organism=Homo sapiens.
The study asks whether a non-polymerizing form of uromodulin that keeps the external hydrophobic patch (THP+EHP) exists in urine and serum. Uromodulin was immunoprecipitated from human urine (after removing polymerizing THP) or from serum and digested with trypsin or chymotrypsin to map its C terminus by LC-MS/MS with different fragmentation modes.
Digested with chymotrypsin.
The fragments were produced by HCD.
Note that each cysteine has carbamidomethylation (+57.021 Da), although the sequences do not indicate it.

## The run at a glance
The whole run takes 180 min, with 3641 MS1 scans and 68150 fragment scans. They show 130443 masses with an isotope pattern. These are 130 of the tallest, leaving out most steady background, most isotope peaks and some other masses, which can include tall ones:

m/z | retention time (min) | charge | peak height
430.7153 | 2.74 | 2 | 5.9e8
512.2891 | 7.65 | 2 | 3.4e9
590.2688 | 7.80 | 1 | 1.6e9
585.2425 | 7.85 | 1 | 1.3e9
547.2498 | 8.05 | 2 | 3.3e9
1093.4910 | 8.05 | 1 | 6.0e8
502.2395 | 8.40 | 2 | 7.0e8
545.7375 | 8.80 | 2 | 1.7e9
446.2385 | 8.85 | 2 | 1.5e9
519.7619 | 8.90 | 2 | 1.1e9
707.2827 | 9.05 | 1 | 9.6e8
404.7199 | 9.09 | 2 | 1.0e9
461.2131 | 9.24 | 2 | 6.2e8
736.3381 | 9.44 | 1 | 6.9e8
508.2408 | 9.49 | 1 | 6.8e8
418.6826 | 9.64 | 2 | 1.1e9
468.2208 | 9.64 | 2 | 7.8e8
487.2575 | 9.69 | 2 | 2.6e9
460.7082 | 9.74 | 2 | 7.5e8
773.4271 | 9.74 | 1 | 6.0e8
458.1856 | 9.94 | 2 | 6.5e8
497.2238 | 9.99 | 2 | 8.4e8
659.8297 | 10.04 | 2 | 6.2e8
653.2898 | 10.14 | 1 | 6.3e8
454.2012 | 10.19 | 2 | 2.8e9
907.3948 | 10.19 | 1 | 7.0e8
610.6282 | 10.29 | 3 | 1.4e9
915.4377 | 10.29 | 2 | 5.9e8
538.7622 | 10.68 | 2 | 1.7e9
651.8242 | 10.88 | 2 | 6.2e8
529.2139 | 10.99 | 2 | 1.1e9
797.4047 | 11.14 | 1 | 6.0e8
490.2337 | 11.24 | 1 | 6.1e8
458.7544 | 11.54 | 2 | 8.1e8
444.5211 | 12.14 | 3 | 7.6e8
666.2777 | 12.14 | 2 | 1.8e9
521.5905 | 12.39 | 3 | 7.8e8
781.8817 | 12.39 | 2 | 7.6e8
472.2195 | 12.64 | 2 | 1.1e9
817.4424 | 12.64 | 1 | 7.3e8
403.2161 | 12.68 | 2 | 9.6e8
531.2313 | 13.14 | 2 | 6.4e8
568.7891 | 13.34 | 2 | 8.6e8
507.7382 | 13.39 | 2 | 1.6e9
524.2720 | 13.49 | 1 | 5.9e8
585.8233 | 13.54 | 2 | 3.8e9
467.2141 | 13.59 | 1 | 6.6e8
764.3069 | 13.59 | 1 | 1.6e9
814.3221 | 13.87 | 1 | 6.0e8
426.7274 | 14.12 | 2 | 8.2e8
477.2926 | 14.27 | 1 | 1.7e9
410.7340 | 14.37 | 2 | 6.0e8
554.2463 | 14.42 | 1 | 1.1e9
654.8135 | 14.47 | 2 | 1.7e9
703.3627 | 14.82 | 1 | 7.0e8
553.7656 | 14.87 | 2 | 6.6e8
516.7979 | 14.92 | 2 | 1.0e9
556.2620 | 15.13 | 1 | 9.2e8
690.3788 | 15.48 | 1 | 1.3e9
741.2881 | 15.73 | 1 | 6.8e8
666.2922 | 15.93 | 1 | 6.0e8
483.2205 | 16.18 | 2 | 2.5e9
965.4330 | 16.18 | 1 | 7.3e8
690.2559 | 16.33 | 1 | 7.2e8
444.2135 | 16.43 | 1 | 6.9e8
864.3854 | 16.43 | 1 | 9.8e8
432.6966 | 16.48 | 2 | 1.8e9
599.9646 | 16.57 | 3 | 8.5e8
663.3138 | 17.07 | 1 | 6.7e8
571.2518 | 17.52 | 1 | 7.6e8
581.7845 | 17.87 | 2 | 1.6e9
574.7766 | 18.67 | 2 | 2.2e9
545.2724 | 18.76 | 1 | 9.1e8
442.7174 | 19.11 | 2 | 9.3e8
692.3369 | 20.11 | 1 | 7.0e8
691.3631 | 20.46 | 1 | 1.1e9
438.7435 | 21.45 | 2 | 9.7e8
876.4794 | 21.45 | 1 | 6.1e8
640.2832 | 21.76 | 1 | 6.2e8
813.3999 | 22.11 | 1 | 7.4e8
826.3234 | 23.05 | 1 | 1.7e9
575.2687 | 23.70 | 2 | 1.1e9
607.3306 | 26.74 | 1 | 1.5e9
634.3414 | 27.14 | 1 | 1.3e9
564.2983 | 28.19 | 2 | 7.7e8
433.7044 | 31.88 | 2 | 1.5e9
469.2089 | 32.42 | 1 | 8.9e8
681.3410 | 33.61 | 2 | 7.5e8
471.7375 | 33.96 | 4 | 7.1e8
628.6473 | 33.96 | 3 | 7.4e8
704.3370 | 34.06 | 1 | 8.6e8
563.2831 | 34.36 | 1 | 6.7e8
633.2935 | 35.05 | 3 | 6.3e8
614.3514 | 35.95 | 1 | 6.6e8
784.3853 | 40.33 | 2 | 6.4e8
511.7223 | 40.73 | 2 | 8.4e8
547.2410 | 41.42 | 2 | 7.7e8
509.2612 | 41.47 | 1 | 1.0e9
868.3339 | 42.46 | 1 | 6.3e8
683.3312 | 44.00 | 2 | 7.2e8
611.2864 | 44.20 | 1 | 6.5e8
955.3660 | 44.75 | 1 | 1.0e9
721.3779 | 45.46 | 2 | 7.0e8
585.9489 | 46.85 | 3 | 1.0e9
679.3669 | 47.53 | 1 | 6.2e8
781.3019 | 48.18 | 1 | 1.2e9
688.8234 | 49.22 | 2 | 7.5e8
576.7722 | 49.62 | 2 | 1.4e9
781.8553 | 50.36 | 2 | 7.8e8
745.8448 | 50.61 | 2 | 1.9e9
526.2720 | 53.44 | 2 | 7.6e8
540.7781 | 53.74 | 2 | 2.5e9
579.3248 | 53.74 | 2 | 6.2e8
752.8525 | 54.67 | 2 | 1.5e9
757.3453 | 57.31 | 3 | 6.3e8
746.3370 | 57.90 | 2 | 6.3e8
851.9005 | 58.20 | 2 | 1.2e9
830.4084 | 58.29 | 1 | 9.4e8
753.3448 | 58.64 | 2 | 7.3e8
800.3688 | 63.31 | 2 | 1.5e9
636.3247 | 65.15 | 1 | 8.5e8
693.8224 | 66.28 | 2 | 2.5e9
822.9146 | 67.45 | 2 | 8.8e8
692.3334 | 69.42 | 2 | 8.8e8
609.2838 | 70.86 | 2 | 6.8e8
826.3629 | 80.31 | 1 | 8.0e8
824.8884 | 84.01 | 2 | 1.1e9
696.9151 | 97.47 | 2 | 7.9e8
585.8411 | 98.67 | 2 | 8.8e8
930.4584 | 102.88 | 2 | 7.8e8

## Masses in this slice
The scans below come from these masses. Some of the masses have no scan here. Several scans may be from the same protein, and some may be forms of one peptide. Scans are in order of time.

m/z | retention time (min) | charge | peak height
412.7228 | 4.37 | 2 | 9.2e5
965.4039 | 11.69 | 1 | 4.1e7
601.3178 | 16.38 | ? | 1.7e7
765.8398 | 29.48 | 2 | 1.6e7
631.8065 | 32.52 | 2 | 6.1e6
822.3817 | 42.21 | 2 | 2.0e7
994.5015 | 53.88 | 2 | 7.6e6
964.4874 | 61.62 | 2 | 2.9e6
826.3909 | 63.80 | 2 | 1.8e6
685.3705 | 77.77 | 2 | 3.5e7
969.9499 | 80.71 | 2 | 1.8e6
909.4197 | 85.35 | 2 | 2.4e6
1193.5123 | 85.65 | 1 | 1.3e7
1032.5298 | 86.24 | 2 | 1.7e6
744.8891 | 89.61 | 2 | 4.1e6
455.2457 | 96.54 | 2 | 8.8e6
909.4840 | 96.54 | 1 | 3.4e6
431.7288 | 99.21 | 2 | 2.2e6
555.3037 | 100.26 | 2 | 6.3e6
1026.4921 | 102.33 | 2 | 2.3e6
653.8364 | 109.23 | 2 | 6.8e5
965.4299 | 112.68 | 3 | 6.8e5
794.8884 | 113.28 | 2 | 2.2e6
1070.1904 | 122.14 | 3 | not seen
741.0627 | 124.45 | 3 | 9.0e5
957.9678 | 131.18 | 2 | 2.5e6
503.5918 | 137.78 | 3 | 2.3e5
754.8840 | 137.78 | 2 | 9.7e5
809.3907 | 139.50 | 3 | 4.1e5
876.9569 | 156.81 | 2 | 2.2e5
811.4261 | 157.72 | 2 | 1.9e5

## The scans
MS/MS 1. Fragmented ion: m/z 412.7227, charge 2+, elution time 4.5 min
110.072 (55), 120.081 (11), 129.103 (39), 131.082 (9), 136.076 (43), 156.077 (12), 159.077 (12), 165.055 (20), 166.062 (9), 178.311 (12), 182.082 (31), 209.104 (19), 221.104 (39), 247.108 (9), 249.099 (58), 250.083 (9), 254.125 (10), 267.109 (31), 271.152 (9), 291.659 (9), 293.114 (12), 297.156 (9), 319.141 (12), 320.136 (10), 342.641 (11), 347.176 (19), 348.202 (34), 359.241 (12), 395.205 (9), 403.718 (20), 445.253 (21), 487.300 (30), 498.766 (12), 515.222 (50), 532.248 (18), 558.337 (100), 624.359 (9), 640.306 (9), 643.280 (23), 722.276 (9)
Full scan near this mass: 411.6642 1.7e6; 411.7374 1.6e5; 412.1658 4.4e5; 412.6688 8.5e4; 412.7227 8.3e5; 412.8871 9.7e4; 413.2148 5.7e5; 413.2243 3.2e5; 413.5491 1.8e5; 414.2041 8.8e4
Peptide candidates:
#1 EHAQARL - secure, 99%
Source protein: Furin (FURIN, P09958)
Marked peaks:
H immonium: 110.072
int HA: 209.104
b2-H2O: 249.099
b2: 267.109
b3-H2O: 320.136
b6^2: 347.176
y6^2: 348.202
y3: 359.241
p-H2O^2: 403.718
y4: 487.300
y5: 558.337

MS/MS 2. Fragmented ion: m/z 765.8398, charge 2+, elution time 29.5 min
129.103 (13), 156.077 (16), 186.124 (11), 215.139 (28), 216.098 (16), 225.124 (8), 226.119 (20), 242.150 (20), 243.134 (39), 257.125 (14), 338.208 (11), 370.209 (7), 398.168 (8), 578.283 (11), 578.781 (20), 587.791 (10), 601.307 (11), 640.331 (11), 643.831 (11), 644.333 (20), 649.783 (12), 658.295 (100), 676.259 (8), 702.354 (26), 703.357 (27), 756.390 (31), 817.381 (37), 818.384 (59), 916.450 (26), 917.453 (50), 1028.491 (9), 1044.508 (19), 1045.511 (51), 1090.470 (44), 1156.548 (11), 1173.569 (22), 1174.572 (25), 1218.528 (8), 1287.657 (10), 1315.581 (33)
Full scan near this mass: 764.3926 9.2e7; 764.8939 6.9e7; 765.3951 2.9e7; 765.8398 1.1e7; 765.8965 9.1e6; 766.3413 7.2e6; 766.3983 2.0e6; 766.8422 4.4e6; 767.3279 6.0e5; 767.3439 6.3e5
Peptide candidates:
#1 TNPQGDYDTSTGKF - probable, 90%
Source protein: Complement C1q subcomponent subunit C (C1QC, P02747)
Marked peaks:
b2: 216.098
int PQGD: 398.168
y6: 640.331
y12-NH3^2: 649.783
y12^2: 658.295
int PQGDYD: 676.259
y10: 1090.470
y11: 1218.528
y12: 1315.581

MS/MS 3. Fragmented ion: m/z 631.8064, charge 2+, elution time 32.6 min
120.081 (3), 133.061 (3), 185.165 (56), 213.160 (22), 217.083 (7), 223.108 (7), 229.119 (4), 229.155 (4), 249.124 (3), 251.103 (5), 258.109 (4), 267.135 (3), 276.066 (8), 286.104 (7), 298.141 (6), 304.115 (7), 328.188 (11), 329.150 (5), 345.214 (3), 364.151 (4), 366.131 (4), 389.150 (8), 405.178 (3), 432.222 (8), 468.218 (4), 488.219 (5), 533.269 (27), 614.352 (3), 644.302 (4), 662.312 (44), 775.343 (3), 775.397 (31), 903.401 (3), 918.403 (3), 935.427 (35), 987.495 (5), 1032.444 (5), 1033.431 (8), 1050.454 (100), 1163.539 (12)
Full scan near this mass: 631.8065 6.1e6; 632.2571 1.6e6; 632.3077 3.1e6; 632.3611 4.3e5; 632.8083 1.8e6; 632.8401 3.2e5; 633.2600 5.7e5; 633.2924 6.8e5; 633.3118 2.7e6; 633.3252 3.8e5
Peptide candidates:
#1 VLDCLETRQE - secure, 99%
Source protein: Formimidoyltransferase-cyclodeaminase (FTCD, O95954)
Marked peaks:
a2: 185.165
b2: 213.160
int LD: 229.119
y2-H2O: 258.109
int DC: 276.066
b3: 328.188
int LDC: 389.150
y3: 432.222
y7^2: 468.218
b4: 488.219
y4: 533.269
y5-H2O: 644.302
y5: 662.312
y6: 775.397
y7-NH3: 918.403
y7: 935.427
b8: 987.495
y8-H2O: 1032.444
y8-NH3: 1033.431
y8: 1050.454
y9: 1163.539

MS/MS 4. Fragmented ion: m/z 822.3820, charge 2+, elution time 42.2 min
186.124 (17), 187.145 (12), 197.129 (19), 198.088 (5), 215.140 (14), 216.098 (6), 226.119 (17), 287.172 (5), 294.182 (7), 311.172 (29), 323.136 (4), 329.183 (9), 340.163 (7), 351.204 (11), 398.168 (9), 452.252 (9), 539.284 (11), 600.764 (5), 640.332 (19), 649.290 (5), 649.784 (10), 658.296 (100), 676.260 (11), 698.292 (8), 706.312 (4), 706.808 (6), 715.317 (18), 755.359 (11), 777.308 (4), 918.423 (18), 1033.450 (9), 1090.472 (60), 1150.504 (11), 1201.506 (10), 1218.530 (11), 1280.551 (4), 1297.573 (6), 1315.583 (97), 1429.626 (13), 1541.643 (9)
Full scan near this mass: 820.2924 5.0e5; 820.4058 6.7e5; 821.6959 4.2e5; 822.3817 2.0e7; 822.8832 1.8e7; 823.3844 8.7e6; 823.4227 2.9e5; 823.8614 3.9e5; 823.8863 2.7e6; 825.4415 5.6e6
Compared with scan 2, the neutral mass is about 113.08 Da heavier. Shared peaks include scan 2's y6, y10, y11, y12 and y12^2. Shifted by that mass: scan 2's b2 to 329.183 (b3 here).
Peptide candidates:
#1 LTNPQGDYDTSTGKF - secure, 99%
Source protein: Complement C1q subcomponent subunit C (C1QC, P02747)
Marked peaks:
int GK: 186.124
a2: 187.145
b2-H2O: 197.129
int TN-H2O: 198.088
b2: 215.140
int TN: 216.098
int PQ: 226.119
int TGK: 287.172
y2: 294.182
b3-H2O: 311.172
b3: 329.183
int NPQ: 340.163
y3: 351.204
int PQGD: 398.168
y4: 452.252
y5: 539.284
y11-H2O^2: 600.764
y6: 640.332
y12-H2O^2: 649.290
y12-NH3^2: 649.784
y12^2: 658.296
int PQGDYD: 676.260
y13-H2O^2: 706.312
y13-NH3^2: 706.808
y13^2: 715.317
y7: 755.359
y8: 918.423
y9: 1033.450
y10: 1090.472
y11-NH3: 1201.506
y11: 1218.530
y12-H2O: 1297.573
y12: 1315.583
y13: 1429.626

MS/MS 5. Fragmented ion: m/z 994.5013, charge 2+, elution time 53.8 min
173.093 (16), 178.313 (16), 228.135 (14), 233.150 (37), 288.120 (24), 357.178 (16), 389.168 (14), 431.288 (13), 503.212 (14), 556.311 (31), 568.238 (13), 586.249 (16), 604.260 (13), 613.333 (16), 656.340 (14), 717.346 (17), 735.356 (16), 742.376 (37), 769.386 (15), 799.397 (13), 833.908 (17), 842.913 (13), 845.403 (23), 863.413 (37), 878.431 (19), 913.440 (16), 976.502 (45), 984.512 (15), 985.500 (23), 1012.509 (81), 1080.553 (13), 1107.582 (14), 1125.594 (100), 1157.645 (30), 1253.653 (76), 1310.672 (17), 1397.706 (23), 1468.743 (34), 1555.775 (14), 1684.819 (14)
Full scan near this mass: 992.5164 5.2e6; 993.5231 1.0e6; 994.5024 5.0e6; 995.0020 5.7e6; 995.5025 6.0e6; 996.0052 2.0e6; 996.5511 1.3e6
Peptide candidates:
#1 LNEKAGEGGGVIQGSASEATL - secure, 99%
Source protein: Aromatic-L-amino-acid decarboxylase (DDC, P20711)
Marked peaks:
int AT: 173.093
b2: 228.135
y2: 233.150
int ASE: 288.120
b3: 357.178
int SEAT: 389.168
b5: 556.311
b6: 613.333
y8-H2O: 717.346
y8: 735.356
b7: 742.376
b17-H2O^2: 769.386
b8: 799.397
b18-H2O^2: 833.908
b18^2: 842.913
y9-H2O: 845.403
y9: 863.413
b19^2: 878.431
b10: 913.440
y10: 976.502
a11: 984.512
p-H2O^2: 985.500
b11: 1012.509
b12-H2O: 1107.582
b12: 1125.594
b13: 1253.653
b14: 1310.672
b15: 1397.706
b16: 1468.743
b17: 1555.775
b18: 1684.819

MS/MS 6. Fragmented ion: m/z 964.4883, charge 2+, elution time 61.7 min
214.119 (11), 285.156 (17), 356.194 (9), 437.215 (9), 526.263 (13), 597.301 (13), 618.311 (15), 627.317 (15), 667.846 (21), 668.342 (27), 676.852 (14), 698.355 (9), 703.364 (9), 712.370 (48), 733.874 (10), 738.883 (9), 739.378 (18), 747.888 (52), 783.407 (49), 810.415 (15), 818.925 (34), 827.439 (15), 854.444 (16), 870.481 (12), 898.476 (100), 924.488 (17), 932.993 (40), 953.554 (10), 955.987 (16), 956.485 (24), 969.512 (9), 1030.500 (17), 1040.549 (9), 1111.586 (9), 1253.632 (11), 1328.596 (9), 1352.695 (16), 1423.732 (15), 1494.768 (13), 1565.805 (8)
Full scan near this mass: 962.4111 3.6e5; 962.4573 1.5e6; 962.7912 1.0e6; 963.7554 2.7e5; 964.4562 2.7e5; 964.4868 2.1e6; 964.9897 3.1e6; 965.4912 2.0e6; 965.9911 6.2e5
Peptide candidates:
#1 VGEVGARSAAPGGGSVAAAAAAM - probable, 90%
Source protein: Formimidoyltransferase-cyclodeaminase (FTCD, O95954)
Marked peaks:
int AAA: 214.119
int AAAA: 285.156
b15-H2O^2: 618.311
b15^2: 627.317
b16-H2O^2: 667.846
b16-NH3^2: 668.342
b16^2: 676.852
b17-H2O^2: 703.364
b17^2: 712.370
b18-H2O^2: 738.883
b8-NH3: 739.378
b18^2: 747.888
b19^2: 783.407
b9-NH3: 810.415
b20^2: 818.925
b9: 827.439
b21^2: 854.444
a10: 870.481
b10: 898.476
y13: 1030.500
b15: 1253.632
b16: 1352.695
b17: 1423.732
b18: 1494.768
b19: 1565.805

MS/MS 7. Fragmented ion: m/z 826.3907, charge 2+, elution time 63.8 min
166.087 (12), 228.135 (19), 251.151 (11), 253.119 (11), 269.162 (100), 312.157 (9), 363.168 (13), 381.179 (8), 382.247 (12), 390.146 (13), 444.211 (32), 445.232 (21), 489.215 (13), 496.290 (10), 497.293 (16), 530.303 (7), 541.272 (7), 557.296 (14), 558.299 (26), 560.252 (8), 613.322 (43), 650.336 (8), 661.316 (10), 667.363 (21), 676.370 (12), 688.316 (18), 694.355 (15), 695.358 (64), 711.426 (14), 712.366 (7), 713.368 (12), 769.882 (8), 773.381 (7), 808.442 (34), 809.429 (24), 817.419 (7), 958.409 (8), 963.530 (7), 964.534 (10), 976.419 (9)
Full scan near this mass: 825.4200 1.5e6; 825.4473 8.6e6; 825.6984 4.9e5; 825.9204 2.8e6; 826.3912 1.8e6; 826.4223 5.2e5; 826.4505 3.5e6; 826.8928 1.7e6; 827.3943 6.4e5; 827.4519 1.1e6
Peptide candidates:
#1 TCQVAQGSGSPVVQSF - secure, 99%
Marked peaks:
y1: 166.087
y2: 253.119
y3-H2O: 363.168
y3: 381.179
b3: 390.146
b4: 489.215
b5: 560.252
y6: 676.370
b6: 688.316
b10-H2O: 958.409
b10: 976.419

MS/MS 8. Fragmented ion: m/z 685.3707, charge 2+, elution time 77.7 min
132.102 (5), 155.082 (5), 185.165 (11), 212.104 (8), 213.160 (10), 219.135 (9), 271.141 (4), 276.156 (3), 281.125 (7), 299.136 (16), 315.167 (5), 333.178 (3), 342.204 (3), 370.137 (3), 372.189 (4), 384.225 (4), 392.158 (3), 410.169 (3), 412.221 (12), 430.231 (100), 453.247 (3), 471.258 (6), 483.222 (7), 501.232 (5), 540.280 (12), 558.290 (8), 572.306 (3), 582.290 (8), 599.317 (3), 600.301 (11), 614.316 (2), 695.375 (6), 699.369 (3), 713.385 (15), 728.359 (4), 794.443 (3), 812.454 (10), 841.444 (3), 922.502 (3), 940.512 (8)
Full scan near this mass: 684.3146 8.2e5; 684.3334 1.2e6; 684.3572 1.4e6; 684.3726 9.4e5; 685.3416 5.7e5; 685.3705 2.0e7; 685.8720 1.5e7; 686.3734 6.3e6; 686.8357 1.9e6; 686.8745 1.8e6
Peptide candidates: unidentified

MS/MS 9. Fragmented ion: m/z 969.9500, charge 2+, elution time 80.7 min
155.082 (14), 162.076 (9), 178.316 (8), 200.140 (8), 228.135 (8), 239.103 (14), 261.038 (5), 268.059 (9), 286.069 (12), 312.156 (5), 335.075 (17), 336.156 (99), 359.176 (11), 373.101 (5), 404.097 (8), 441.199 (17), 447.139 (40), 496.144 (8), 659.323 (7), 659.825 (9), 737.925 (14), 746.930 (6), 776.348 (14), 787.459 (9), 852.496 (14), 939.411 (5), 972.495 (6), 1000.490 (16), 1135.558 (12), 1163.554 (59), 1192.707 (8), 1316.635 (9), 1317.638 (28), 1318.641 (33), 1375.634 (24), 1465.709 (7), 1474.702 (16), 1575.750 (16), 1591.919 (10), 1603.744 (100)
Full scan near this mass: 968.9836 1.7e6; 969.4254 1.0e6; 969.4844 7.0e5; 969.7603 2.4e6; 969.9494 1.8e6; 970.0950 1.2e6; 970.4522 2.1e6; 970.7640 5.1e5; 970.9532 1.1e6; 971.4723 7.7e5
Peptide candidates:
#1 MEGIEGRQVYPDVEPGY - probable, 90%
Source protein: Aromatic-L-amino-acid decarboxylase (DDC, P20711)
Marked peaks:
int PG: 155.082
int QV-CO: 200.140
int QV: 228.135
y2: 239.103
int PDV: 312.156
y3: 336.156
int PDVE: 441.199
y7: 776.348
y8: 939.411
a9: 972.495
b9: 1000.490
a10: 1135.558
b10: 1163.554
b12: 1375.634
b13: 1474.702
a14: 1575.750
b14: 1603.744

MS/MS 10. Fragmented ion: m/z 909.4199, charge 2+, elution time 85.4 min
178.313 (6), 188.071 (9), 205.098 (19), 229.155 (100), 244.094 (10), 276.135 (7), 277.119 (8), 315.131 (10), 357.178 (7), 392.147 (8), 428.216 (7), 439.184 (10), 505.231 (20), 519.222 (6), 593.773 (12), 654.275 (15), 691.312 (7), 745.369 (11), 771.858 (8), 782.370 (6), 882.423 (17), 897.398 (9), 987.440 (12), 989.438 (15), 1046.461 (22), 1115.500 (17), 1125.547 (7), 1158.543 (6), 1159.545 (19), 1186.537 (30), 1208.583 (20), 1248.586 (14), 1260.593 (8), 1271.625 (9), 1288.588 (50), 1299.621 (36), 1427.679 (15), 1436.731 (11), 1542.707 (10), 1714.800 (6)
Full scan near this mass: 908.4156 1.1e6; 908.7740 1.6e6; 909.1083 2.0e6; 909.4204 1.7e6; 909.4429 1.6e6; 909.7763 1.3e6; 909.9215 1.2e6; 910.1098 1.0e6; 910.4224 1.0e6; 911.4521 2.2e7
Peptide candidates:
#1 ISDAEERGEQALQDAW - probable, 90%
Source protein: Keratin, type II cytoskeletal 1b (KRT77, Q7Z794) (or a close relative), a common contaminant
Marked peaks:
y1: 205.098
y2: 276.135
int GEQ: 315.131
int LQD: 357.178
int ALQD: 428.216
y4: 519.222
b11^2: 593.773
b14^2: 771.858
b9: 987.440
b10: 1115.500
a11: 1158.543
b11: 1186.537
a12: 1271.625
b12: 1299.621
b13: 1427.679
b14: 1542.707

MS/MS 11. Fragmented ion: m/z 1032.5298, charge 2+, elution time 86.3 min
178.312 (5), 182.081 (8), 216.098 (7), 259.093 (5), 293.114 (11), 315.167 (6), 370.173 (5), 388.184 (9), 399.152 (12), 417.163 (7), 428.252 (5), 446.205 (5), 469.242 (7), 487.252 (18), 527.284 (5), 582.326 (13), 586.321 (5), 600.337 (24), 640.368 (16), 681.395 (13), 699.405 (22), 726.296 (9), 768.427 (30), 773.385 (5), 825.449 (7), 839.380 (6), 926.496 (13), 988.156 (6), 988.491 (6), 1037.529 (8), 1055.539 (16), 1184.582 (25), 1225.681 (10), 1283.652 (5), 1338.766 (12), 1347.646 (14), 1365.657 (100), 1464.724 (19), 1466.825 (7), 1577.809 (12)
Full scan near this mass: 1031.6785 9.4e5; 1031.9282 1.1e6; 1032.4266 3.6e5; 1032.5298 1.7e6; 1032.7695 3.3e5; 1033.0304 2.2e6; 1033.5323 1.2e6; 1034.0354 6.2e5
Peptide candidates:
#1 ATSQVLVPSKDVLQGTEEY - probable, 90%
Marked peaks:
y1: 182.081
int SQ: 216.098
int EE: 259.093
y2-H2O: 293.114
int SQV: 315.167
b4-H2O: 370.173
b4: 388.184
int GTEE: 417.163
int SQVL: 428.252
b5-H2O: 469.242
b5: 487.252
int PSKDV: 527.284
b6-H2O: 582.326
b6: 600.337
int PSKDVL: 640.368
b7-H2O: 681.395
b7: 699.405
y6: 726.296
y7: 839.380
y18-NH3^2: 988.491
b12: 1225.681
b13: 1338.766
y12-H2O: 1347.646
y12: 1365.657
y13: 1464.724
b14: 1466.825
y14: 1577.809

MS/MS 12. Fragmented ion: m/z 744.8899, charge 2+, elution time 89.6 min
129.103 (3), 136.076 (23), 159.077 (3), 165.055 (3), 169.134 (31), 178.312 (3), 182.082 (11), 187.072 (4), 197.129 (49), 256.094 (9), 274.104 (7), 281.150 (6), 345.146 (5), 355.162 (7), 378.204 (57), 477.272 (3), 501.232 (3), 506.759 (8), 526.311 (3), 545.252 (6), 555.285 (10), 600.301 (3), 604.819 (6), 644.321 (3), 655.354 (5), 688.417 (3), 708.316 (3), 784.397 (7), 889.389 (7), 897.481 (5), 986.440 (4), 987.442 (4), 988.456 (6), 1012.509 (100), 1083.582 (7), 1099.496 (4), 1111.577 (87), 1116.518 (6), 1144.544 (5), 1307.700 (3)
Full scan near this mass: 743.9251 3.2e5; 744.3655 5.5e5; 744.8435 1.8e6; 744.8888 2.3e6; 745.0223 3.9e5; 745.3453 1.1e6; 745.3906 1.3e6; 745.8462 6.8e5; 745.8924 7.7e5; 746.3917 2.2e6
Peptide candidates:
#1 GQRLAEELDVPVY - secure, 99%
Source protein: Formimidoyltransferase-cyclodeaminase (FTCD, O95954)
Marked peaks:
Y immonium: 136.076
int VP-CO: 169.134
y1: 182.082
int VP: 197.129
y2: 281.150
y3: 378.204
y4: 477.272
b9^2: 506.759
b5: 526.311
b11^2: 604.819
b6: 655.354
b7: 784.397
b8: 897.481
b9: 1012.509
a10: 1083.582
b10: 1111.577
b12: 1307.700
Likely interfering peptide: DASVQVKACAGGYY, 2+, precursor 744.84. Ions: b2 187.072, b3 274.104, y2 345.146, b5 501.232, b6 600.301, y8 889.389, y9 988.456, y10 1116.518, b12 1144.544

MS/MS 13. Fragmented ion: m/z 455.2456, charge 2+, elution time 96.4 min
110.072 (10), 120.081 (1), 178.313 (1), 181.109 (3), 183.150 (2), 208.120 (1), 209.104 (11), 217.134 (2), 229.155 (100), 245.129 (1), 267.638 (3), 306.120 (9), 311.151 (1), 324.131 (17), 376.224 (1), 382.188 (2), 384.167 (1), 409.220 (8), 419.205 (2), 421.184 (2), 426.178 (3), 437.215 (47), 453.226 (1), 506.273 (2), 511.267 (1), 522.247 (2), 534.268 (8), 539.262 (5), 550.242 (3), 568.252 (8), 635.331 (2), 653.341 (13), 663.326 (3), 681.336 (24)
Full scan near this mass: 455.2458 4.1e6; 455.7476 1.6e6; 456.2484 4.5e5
Peptide candidates:
#1 HADLPFPL - secure, 99%
Marked peaks:
H immonium: 110.072
F immonium: 120.081
a2: 181.109
b2: 209.104
int PF-CO: 217.134
y2: 229.155
int PF: 245.129
b5^2: 267.638
b3-H2O: 306.120
b3: 324.131
y3: 376.224
a4: 409.220
b4-H2O: 419.205
b4: 437.215
a5: 506.273
b5: 534.268
a6: 653.341
b6-H2O: 663.326
b6: 681.336

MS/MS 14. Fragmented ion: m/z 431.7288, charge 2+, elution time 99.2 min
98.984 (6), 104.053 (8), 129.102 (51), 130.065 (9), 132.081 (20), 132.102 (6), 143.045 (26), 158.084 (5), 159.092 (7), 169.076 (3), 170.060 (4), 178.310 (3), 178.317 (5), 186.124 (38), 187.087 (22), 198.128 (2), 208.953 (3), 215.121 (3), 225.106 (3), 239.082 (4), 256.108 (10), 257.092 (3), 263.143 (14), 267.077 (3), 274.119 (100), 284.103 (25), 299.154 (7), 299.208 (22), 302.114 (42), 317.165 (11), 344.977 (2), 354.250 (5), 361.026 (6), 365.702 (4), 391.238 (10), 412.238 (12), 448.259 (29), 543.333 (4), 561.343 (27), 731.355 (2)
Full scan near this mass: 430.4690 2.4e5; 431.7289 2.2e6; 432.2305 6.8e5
Peptide candidates:
#1 DWLGKML - secure, 99%
Source protein: Aromatic-L-amino-acid decarboxylase (DDC, P20711)
Marked peaks:
M immonium: 104.053
y1: 132.102
W immonium: 159.092
int GK: 186.124
y2: 263.143
a2: 274.119
b2-H2O: 284.103
int LGK: 299.208
b2: 302.114
int GKM: 317.165
y6-NH3^2: 365.702
y3: 391.238
y4: 448.259
y5: 561.343
b6: 731.355

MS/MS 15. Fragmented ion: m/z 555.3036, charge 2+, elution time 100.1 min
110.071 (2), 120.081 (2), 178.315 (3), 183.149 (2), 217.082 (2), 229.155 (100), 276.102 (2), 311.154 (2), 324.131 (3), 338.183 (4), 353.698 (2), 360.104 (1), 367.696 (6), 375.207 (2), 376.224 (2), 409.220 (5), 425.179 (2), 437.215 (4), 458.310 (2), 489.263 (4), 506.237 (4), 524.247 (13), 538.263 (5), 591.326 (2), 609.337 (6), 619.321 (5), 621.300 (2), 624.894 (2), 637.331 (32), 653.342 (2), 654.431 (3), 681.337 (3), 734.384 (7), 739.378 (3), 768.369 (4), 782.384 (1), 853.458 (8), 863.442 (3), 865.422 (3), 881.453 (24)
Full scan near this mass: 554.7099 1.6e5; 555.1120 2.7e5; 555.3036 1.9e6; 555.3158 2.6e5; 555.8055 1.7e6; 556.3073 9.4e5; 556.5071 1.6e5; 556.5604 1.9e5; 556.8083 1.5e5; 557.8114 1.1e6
Against scan 13, the neutral mass is about 200.12 Da heavier. The peaks in common include that scan's y2 and y3. Shifted by that mass, divided by the ion's charge: scan 13's b2 to 409.220 (b4 here), b3 to 524.247 (b5 here), b4 to 637.331 (b6 here), b5 to 734.384 (b7 here), b5^2 to 367.696 (b7^2 here).
Peptide candidates:
#1 VTHADLPFPL - secure, 99%
Marked peaks:
H immonium: 110.071
F immonium: 120.081
y2: 229.155
int HAD: 324.131
b3: 338.183
b7^2: 367.696
y3: 376.224
b4: 409.220
int THAD: 425.179
int HADL: 437.215
b5-H2O: 506.237
b5: 524.247
a6: 609.337
b6-H2O: 619.321
b6: 637.331
b7: 734.384
a8: 853.458
b8-H2O: 863.442
b8: 881.453

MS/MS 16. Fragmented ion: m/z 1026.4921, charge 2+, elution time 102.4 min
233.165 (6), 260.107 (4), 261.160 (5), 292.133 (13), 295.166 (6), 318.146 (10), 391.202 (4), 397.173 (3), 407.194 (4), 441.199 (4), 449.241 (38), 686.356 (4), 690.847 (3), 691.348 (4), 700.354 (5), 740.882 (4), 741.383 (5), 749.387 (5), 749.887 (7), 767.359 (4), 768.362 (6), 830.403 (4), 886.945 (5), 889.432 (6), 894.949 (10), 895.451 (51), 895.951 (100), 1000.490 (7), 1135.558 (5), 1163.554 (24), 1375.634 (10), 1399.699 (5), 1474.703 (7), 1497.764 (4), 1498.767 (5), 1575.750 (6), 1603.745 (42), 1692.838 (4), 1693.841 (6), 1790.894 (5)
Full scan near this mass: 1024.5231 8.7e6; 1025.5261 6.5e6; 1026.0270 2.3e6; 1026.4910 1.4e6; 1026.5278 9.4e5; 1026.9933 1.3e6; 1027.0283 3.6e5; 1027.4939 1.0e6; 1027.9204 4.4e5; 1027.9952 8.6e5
Against scan 9, this peptide measures about 113.08 Da heavier. The peaks in common include scan 9's b9, b10, b12, b13 and b14. Moved by the same mass: that scan's y3 to 449.241 (y4 here), y7 to 889.432 (y8 here).
Peptide candidates:
#1 MEGIEGRQVYPDVEPGYL - probable, 90%
Source protein: Aromatic-L-amino-acid decarboxylase (DDC, P20711)
Marked peaks:
y2: 295.166
int PGY: 318.146
int PDVE: 441.199
y4: 449.241
y8: 889.432
b9: 1000.490
a10: 1135.558
b10: 1163.554
b12: 1375.634
b13: 1474.703
a14: 1575.750
b14: 1603.745

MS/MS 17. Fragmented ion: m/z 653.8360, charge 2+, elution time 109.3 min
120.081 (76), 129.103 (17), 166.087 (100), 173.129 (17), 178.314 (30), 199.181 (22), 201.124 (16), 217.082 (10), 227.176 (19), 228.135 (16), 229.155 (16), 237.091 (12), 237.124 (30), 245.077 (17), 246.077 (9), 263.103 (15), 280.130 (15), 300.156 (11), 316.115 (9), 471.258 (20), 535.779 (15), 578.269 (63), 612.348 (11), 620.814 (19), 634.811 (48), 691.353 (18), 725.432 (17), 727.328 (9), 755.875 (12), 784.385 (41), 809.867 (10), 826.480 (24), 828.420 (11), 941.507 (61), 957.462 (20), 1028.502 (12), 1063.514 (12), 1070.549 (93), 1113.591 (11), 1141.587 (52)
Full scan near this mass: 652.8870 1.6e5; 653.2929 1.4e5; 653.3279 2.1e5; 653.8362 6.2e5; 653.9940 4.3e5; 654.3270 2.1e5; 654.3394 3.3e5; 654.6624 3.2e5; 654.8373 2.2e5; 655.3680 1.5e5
Peptide candidates:
#1 INLRDITDEAF - secure, 99%
Source protein: Formimidoyltransferase-cyclodeaminase (FTCD, O95954)
Marked peaks:
F immonium: 120.081
y1: 166.087
int TD: 217.082
b2: 228.135
y2: 237.124
int DE: 245.077
int DEA: 316.115
b8^2: 471.258
b9^2: 535.779
b5: 612.348
b6: 725.432
b7: 826.480
b8: 941.507
b9: 1070.549
a10: 1113.591
b10: 1141.587

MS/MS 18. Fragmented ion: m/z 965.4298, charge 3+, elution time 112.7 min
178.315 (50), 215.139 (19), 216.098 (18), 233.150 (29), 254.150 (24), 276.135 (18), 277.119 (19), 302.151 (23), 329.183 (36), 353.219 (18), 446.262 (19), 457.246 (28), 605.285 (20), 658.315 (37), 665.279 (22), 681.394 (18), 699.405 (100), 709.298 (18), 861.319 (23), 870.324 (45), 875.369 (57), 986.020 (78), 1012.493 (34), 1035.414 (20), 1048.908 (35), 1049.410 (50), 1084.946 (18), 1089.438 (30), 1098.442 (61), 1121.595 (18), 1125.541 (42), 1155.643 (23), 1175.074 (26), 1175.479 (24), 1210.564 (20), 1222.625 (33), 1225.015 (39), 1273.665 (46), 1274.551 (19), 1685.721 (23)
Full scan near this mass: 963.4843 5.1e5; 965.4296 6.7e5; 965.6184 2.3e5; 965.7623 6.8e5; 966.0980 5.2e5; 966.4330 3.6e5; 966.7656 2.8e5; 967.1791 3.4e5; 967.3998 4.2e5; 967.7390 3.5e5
Peptide candidates: no confident match

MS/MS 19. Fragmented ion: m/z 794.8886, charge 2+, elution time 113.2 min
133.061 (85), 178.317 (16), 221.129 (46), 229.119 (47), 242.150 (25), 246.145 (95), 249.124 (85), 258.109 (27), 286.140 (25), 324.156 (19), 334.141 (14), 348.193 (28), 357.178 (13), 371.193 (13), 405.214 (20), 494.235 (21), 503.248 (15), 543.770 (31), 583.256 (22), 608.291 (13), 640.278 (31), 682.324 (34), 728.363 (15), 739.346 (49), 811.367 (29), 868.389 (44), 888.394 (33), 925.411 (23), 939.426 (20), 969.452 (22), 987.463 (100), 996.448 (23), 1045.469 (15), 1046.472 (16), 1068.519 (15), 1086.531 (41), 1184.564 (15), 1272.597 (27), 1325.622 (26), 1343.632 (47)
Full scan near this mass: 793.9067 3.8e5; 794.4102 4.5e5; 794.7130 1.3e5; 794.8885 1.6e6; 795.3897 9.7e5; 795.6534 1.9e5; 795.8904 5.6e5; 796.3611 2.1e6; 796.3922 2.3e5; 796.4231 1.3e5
Peptide candidates:
#1 TFVGPPECVVEGALN - secure, 99%
Source protein: Formimidoyltransferase-cyclodeaminase (FTCD, O95954)
Marked peaks:
y1: 133.061
a2: 221.129
y2-NH3: 229.119
int GAL: 242.150
y2: 246.145
b2: 249.124
int EGA: 258.109
int VEG: 286.140
int PPE: 324.156
b3: 348.193
y4-NH3: 357.178
int EGAL: 371.193
b4: 405.214
y5: 503.248
int PPECV: 583.256
int PPECVV: 682.324
b7: 728.363
b8: 888.394
b9-H2O: 969.452
b9: 987.463
b10-H2O: 1068.519
b10: 1086.531
y11: 1184.564
b12: 1272.597
b13-H2O: 1325.622
b13: 1343.632

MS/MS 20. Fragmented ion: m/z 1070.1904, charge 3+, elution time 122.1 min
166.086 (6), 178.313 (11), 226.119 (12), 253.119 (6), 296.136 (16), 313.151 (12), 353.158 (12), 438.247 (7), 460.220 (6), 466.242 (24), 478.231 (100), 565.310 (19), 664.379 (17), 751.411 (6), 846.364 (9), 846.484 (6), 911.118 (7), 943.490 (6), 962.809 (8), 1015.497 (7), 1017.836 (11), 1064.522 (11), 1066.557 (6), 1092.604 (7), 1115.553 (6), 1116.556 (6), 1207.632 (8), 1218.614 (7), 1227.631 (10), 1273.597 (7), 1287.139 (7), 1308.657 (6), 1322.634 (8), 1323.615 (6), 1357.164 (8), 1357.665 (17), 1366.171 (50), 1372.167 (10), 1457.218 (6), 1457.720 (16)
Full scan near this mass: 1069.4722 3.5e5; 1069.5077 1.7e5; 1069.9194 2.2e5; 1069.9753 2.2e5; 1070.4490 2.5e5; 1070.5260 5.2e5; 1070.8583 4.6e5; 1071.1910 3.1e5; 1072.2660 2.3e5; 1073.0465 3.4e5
Peptide candidates:
#1 TGHGIVVSILDDGIEKNHPDLAGNYDPGASF - probable, 90%
Source protein: Furin (FURIN, P09958)
Marked peaks:
y1: 166.086
int PGA: 226.119
y2: 253.119
b3: 296.136
int PGAS: 313.151
b4: 353.158
a5: 438.247
y5-H2O: 460.220
b5: 466.242
y5: 478.231
b6: 565.310
b7: 664.379
b8: 751.411
b9-H2O: 846.484
b18^2: 943.490
p-NH3^3: 1064.522
b11: 1092.604
b12: 1207.632
b24-NH3^2: 1218.614
b25^2: 1308.657
y25^2: 1322.634
b26-H2O^2: 1357.164
b26-NH3^2: 1357.665
b26^2: 1366.171
y26^2: 1372.167
y28^2: 1457.218
y28^2+i: 1457.720

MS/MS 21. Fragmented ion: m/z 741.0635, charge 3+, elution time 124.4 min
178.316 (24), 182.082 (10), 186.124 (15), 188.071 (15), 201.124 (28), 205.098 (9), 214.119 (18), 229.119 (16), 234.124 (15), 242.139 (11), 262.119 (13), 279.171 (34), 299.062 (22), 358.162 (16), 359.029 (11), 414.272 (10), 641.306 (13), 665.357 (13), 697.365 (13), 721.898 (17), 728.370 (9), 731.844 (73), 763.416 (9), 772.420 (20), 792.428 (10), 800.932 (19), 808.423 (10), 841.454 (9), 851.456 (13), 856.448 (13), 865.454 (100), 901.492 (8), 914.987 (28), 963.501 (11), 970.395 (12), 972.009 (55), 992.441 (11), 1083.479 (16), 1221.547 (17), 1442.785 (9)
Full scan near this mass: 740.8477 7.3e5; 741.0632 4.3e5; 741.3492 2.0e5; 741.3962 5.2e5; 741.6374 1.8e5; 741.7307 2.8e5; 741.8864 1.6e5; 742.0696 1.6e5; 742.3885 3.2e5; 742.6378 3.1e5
Peptide candidates:
#1 VSKVDLESRVDTLTGEVNFL - probable, 90%
Source protein: Keratin, type II cytoskeletal 1b (KRT77, Q7Z794) (or a close relative), a common contaminant
Marked peaks:
int VN-CO: 186.124
int DL-CO: 201.124
int VN: 214.119
int DL: 229.119
int NF-CO: 234.124
int NF: 262.119
y2: 279.171
int DLE: 358.162
b4: 414.272
b12^2: 665.357
b13^2: 721.898
b14-H2O^2: 763.416
b14^2: 772.420
b15^2: 800.932
b16-H2O^2: 856.448
b16^2: 865.454
b17^2: 914.987
b18-NH3^2: 963.501
b18^2: 972.009
b13: 1442.785

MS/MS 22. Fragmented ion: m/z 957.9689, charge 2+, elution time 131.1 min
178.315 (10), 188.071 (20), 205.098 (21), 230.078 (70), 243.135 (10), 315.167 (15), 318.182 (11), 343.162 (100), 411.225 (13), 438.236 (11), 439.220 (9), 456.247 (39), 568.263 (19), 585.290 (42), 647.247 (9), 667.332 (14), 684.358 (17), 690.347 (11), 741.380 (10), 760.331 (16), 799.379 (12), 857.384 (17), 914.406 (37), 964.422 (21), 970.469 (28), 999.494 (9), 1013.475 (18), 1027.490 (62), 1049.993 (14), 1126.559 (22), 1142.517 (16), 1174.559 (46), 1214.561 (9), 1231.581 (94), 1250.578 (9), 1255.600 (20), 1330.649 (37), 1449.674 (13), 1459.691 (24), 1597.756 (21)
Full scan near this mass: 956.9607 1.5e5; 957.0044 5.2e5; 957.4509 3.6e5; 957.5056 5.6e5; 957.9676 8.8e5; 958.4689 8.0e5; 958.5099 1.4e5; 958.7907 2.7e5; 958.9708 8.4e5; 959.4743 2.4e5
Peptide candidates:
#1 DNLLEVGPICNKEDIW - secure, 99%
Source protein: Aromatic-L-amino-acid decarboxylase (DDC, P20711)
Marked peaks:
y1: 205.098
b2: 230.078
int LE: 243.135
a3: 315.167
y2: 318.182
b3: 343.162
b4-H2O: 438.236
b4-NH3: 439.220
b4: 456.247
b5-NH3: 568.263
b5: 585.290
b6-NH3: 667.332
b6: 684.358
y5: 690.347
b7: 741.380
b14^2: 799.379
y7: 964.422
y9: 1174.559
y10-NH3: 1214.561
y10: 1231.581
y11: 1330.649
y12: 1459.691
b14: 1597.756

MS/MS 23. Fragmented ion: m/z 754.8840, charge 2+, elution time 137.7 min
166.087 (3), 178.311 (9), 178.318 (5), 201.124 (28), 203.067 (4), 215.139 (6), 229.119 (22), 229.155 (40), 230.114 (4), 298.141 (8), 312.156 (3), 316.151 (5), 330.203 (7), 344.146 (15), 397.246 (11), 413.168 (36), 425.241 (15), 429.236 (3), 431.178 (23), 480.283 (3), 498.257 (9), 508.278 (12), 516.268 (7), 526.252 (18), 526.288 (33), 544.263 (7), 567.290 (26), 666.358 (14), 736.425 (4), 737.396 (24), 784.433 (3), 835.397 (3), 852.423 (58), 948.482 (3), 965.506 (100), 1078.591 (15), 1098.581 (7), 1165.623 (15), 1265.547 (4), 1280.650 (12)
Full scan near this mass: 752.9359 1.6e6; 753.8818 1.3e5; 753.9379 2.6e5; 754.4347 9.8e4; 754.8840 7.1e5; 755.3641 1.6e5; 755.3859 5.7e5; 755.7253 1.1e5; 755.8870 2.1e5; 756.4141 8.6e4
Peptide candidates:
#1 DLDSIIDAVRTQY - secure, 99%
Source protein: Keratin, type II cytoskeletal 1b (KRT77, Q7Z794) (or a close relative), a common contaminant
Marked peaks:
a2: 201.124
int DS: 203.067
b2: 229.119
int TQ: 230.114
a3: 316.151
b3: 344.146
b4-H2O: 413.168
int LDSI: 429.236
b4: 431.178
a5: 516.268
b5-H2O: 526.252
b5: 544.263
y4: 567.290
y5: 666.358
y6: 737.396
y7-NH3: 835.397
y7: 852.423
y8-NH3: 948.482
y8: 965.506
y9: 1078.591
b10: 1098.581
y10: 1165.623
y11: 1280.650

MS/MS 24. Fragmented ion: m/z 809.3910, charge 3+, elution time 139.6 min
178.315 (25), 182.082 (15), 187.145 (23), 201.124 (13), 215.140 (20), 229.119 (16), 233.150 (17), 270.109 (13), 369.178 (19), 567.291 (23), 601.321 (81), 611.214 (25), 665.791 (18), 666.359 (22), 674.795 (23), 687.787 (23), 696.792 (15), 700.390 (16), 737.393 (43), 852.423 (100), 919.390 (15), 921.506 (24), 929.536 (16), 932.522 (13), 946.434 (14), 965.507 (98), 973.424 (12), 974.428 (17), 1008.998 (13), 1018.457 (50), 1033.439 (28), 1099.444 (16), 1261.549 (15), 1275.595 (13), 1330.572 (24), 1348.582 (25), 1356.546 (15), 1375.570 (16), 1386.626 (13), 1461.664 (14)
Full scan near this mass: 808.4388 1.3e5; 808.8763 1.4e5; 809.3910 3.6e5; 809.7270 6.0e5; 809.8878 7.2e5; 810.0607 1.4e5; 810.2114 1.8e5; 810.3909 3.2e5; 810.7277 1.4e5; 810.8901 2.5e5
Relative to scan 23, the neutral mass is about 917.40 Da heavier. Recurring here: scan 23's y4, y5, y6, y7 and y8. Shifted by that mass: that scan's b3 to 1261.549 (b11 here), b4 to 1348.582 (b12 here), b5 to 1461.664 (b13 here).
Peptide candidates:
#1 SMDNNRSLDLDSIIDAVRTQY - probable, 90%
Source protein: Keratin, type II cytoskeletal 1b (KRT77, Q7Z794) (or a close relative), a common contaminant
Marked peaks:
y1: 182.082
int SL: 201.124
int LD: 229.119
y4: 567.291
b12-H2O^2: 665.791
y5: 666.359
b12^2: 674.795
y6: 737.393
y7: 852.423
y8: 965.507
b9: 1033.439
b11: 1261.549
b12-H2O: 1330.572
b12: 1348.582
b13: 1461.664

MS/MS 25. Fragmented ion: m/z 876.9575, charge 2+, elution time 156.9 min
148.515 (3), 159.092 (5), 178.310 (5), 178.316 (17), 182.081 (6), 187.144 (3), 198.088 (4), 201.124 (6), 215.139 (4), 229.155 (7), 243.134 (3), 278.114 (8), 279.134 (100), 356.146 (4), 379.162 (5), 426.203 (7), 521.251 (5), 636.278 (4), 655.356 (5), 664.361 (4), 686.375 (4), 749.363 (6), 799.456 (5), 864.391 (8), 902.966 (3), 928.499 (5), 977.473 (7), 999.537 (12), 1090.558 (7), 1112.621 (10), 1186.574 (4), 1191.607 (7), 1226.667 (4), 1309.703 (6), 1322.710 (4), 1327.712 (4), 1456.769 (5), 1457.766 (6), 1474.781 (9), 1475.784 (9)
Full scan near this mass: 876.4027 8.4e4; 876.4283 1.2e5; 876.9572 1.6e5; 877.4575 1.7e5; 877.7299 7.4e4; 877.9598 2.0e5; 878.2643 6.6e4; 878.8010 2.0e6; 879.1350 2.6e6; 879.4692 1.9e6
Peptide candidates:
#1 TKVEDIIEAINTFPY - secure, 99%
Source protein: Collagen alpha-1(XII) chain (COL12A1, Q99715)
Marked peaks:
y1: 182.081
int IE-CO: 215.139
int IE: 243.134
y2: 279.134
y3: 426.203
b12-H2O^2: 655.356
b12^2: 664.361
b6: 686.375
b7: 799.456
b8: 928.499
b9: 999.537
b10: 1112.621
b11: 1226.667
b12-H2O: 1309.703
b12: 1327.712
b13-H2O: 1456.769
b13-NH3: 1457.766
b13: 1474.781
b13+i: 1475.784

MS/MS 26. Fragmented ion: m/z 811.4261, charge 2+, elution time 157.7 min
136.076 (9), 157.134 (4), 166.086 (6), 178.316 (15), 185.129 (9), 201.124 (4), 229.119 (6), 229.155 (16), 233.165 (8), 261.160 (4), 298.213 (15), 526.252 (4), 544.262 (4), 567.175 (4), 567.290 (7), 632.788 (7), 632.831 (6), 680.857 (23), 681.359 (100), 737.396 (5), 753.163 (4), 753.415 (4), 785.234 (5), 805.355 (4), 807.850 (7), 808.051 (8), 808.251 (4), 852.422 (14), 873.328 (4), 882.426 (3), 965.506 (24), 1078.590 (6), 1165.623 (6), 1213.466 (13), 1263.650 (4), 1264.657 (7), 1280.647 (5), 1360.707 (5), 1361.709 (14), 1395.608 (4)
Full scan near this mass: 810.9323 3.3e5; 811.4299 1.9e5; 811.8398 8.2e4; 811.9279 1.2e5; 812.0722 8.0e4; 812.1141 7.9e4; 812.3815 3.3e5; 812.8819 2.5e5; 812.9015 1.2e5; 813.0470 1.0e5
Against scan 23, the neutral mass is about 113.08 Da heavier. Recurring here: that scan's y4, y6, y7, y8, y9, y10 and y11. Shifted by that mass: that scan's b4 to 544.262 (b5 here).
Peptide candidates:
#1 LDLDSIIDAVRTQY - secure, 99%
Source protein: Keratin, type II cytoskeletal 1b (KRT77, Q7Z794) (or a close relative), a common contaminant
Marked peaks:
Y immonium: 136.076
a2: 201.124
b2: 229.119
b5-H2O: 526.252
b5: 544.262
y4: 567.290
y6: 737.396
y7: 852.422
y8: 965.506
y9: 1078.590
y10: 1165.623
y11: 1280.647

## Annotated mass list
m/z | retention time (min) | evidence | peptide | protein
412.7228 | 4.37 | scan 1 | EHAQARL | FURIN
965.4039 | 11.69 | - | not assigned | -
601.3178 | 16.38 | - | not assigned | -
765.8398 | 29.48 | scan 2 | TNPQGDYDTSTGKF | C1QC
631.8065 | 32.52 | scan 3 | VLDCLETRQE | FTCD
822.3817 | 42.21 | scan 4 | LTNPQGDYDTSTGKF | C1QC
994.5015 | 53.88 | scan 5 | LNEKAGEGGGVIQGSASEATL | DDC
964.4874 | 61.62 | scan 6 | VGEVGARSAAPGGGSVAAAAAAM | FTCD
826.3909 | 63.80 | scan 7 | TCQVAQGSGSPVVQSF | -
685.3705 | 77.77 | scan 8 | not assigned | -
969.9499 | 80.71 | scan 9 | MEGIEGRQVYPDVEPGY | DDC
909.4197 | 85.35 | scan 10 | ISDAEERGEQALQDAW | KRT77 (or a close relative), a contaminant
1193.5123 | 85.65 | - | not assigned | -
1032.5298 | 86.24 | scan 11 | ATSQVLVPSKDVLQGTEEY | -
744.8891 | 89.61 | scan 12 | GQRLAEELDVPVY | FTCD
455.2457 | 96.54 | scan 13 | HADLPFPL | -
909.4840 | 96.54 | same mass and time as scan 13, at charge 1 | HADLPFPL | -
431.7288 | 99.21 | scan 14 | DWLGKML | DDC
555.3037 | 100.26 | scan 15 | VTHADLPFPL | -
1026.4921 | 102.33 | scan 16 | MEGIEGRQVYPDVEPGYL | DDC
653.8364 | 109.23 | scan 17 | INLRDITDEAF | FTCD
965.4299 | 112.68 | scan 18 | not assigned | -
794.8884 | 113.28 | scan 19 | TFVGPPECVVEGALN | FTCD
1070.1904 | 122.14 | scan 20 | TGHGIVVSILDDGIEKNHPDLAGNYDPGASF | FURIN
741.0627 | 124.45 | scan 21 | VSKVDLESRVDTLTGEVNFL | KRT77 (or a close relative), a contaminant
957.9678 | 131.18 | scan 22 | DNLLEVGPICNKEDIW | DDC
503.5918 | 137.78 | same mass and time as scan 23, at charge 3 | DLDSIIDAVRTQY | KRT77 (or a close relative), a contaminant
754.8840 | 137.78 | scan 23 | DLDSIIDAVRTQY | KRT77 (or a close relative), a contaminant
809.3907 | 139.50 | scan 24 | SMDNNRSLDLDSIIDAVRTQY | KRT77 (or a close relative), a contaminant
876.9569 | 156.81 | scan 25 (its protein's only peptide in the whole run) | TKVEDIIEAINTFPY | COL12A1 (rests on one peptide)
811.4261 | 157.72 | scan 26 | LDLDSIIDAVRTQY | KRT77 (or a close relative), a contaminant

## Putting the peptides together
- Scans 1 and 20: 2 peptides of Furin (FURIN, P09958). These scans cover residues 143-173 and 485-491 of its 794 residues.
- Scans 2 and 4: 2 peptides of Complement C1q subcomponent subunit C (C1QC, P02747). These scans cover residues 144-158 of its 245 residues.
- Scans 3, 6, 12, 17 and 19: 5 peptides of Formimidoyltransferase-cyclodeaminase (FTCD, O95954). These scans cover residues 50-64, 112-124, 344-366, 500-510 and 532-541 of its 541 residues.
- Scans 5, 9, 14, 16 and 22: 5 peptides of Aromatic-L-amino-acid decarboxylase (DDC, P20711). These scans cover residues 21-38, 120-126, 133-153 and 252-267 of its 480 residues.
- Scans 10, 21, 23, 24 and 26: 5 peptides of Keratin, type II cytoskeletal 1b (KRT77, Q7Z794), a common contaminant. These scans cover residues 280-299, 322-342 and 410-425 of its 578 residues.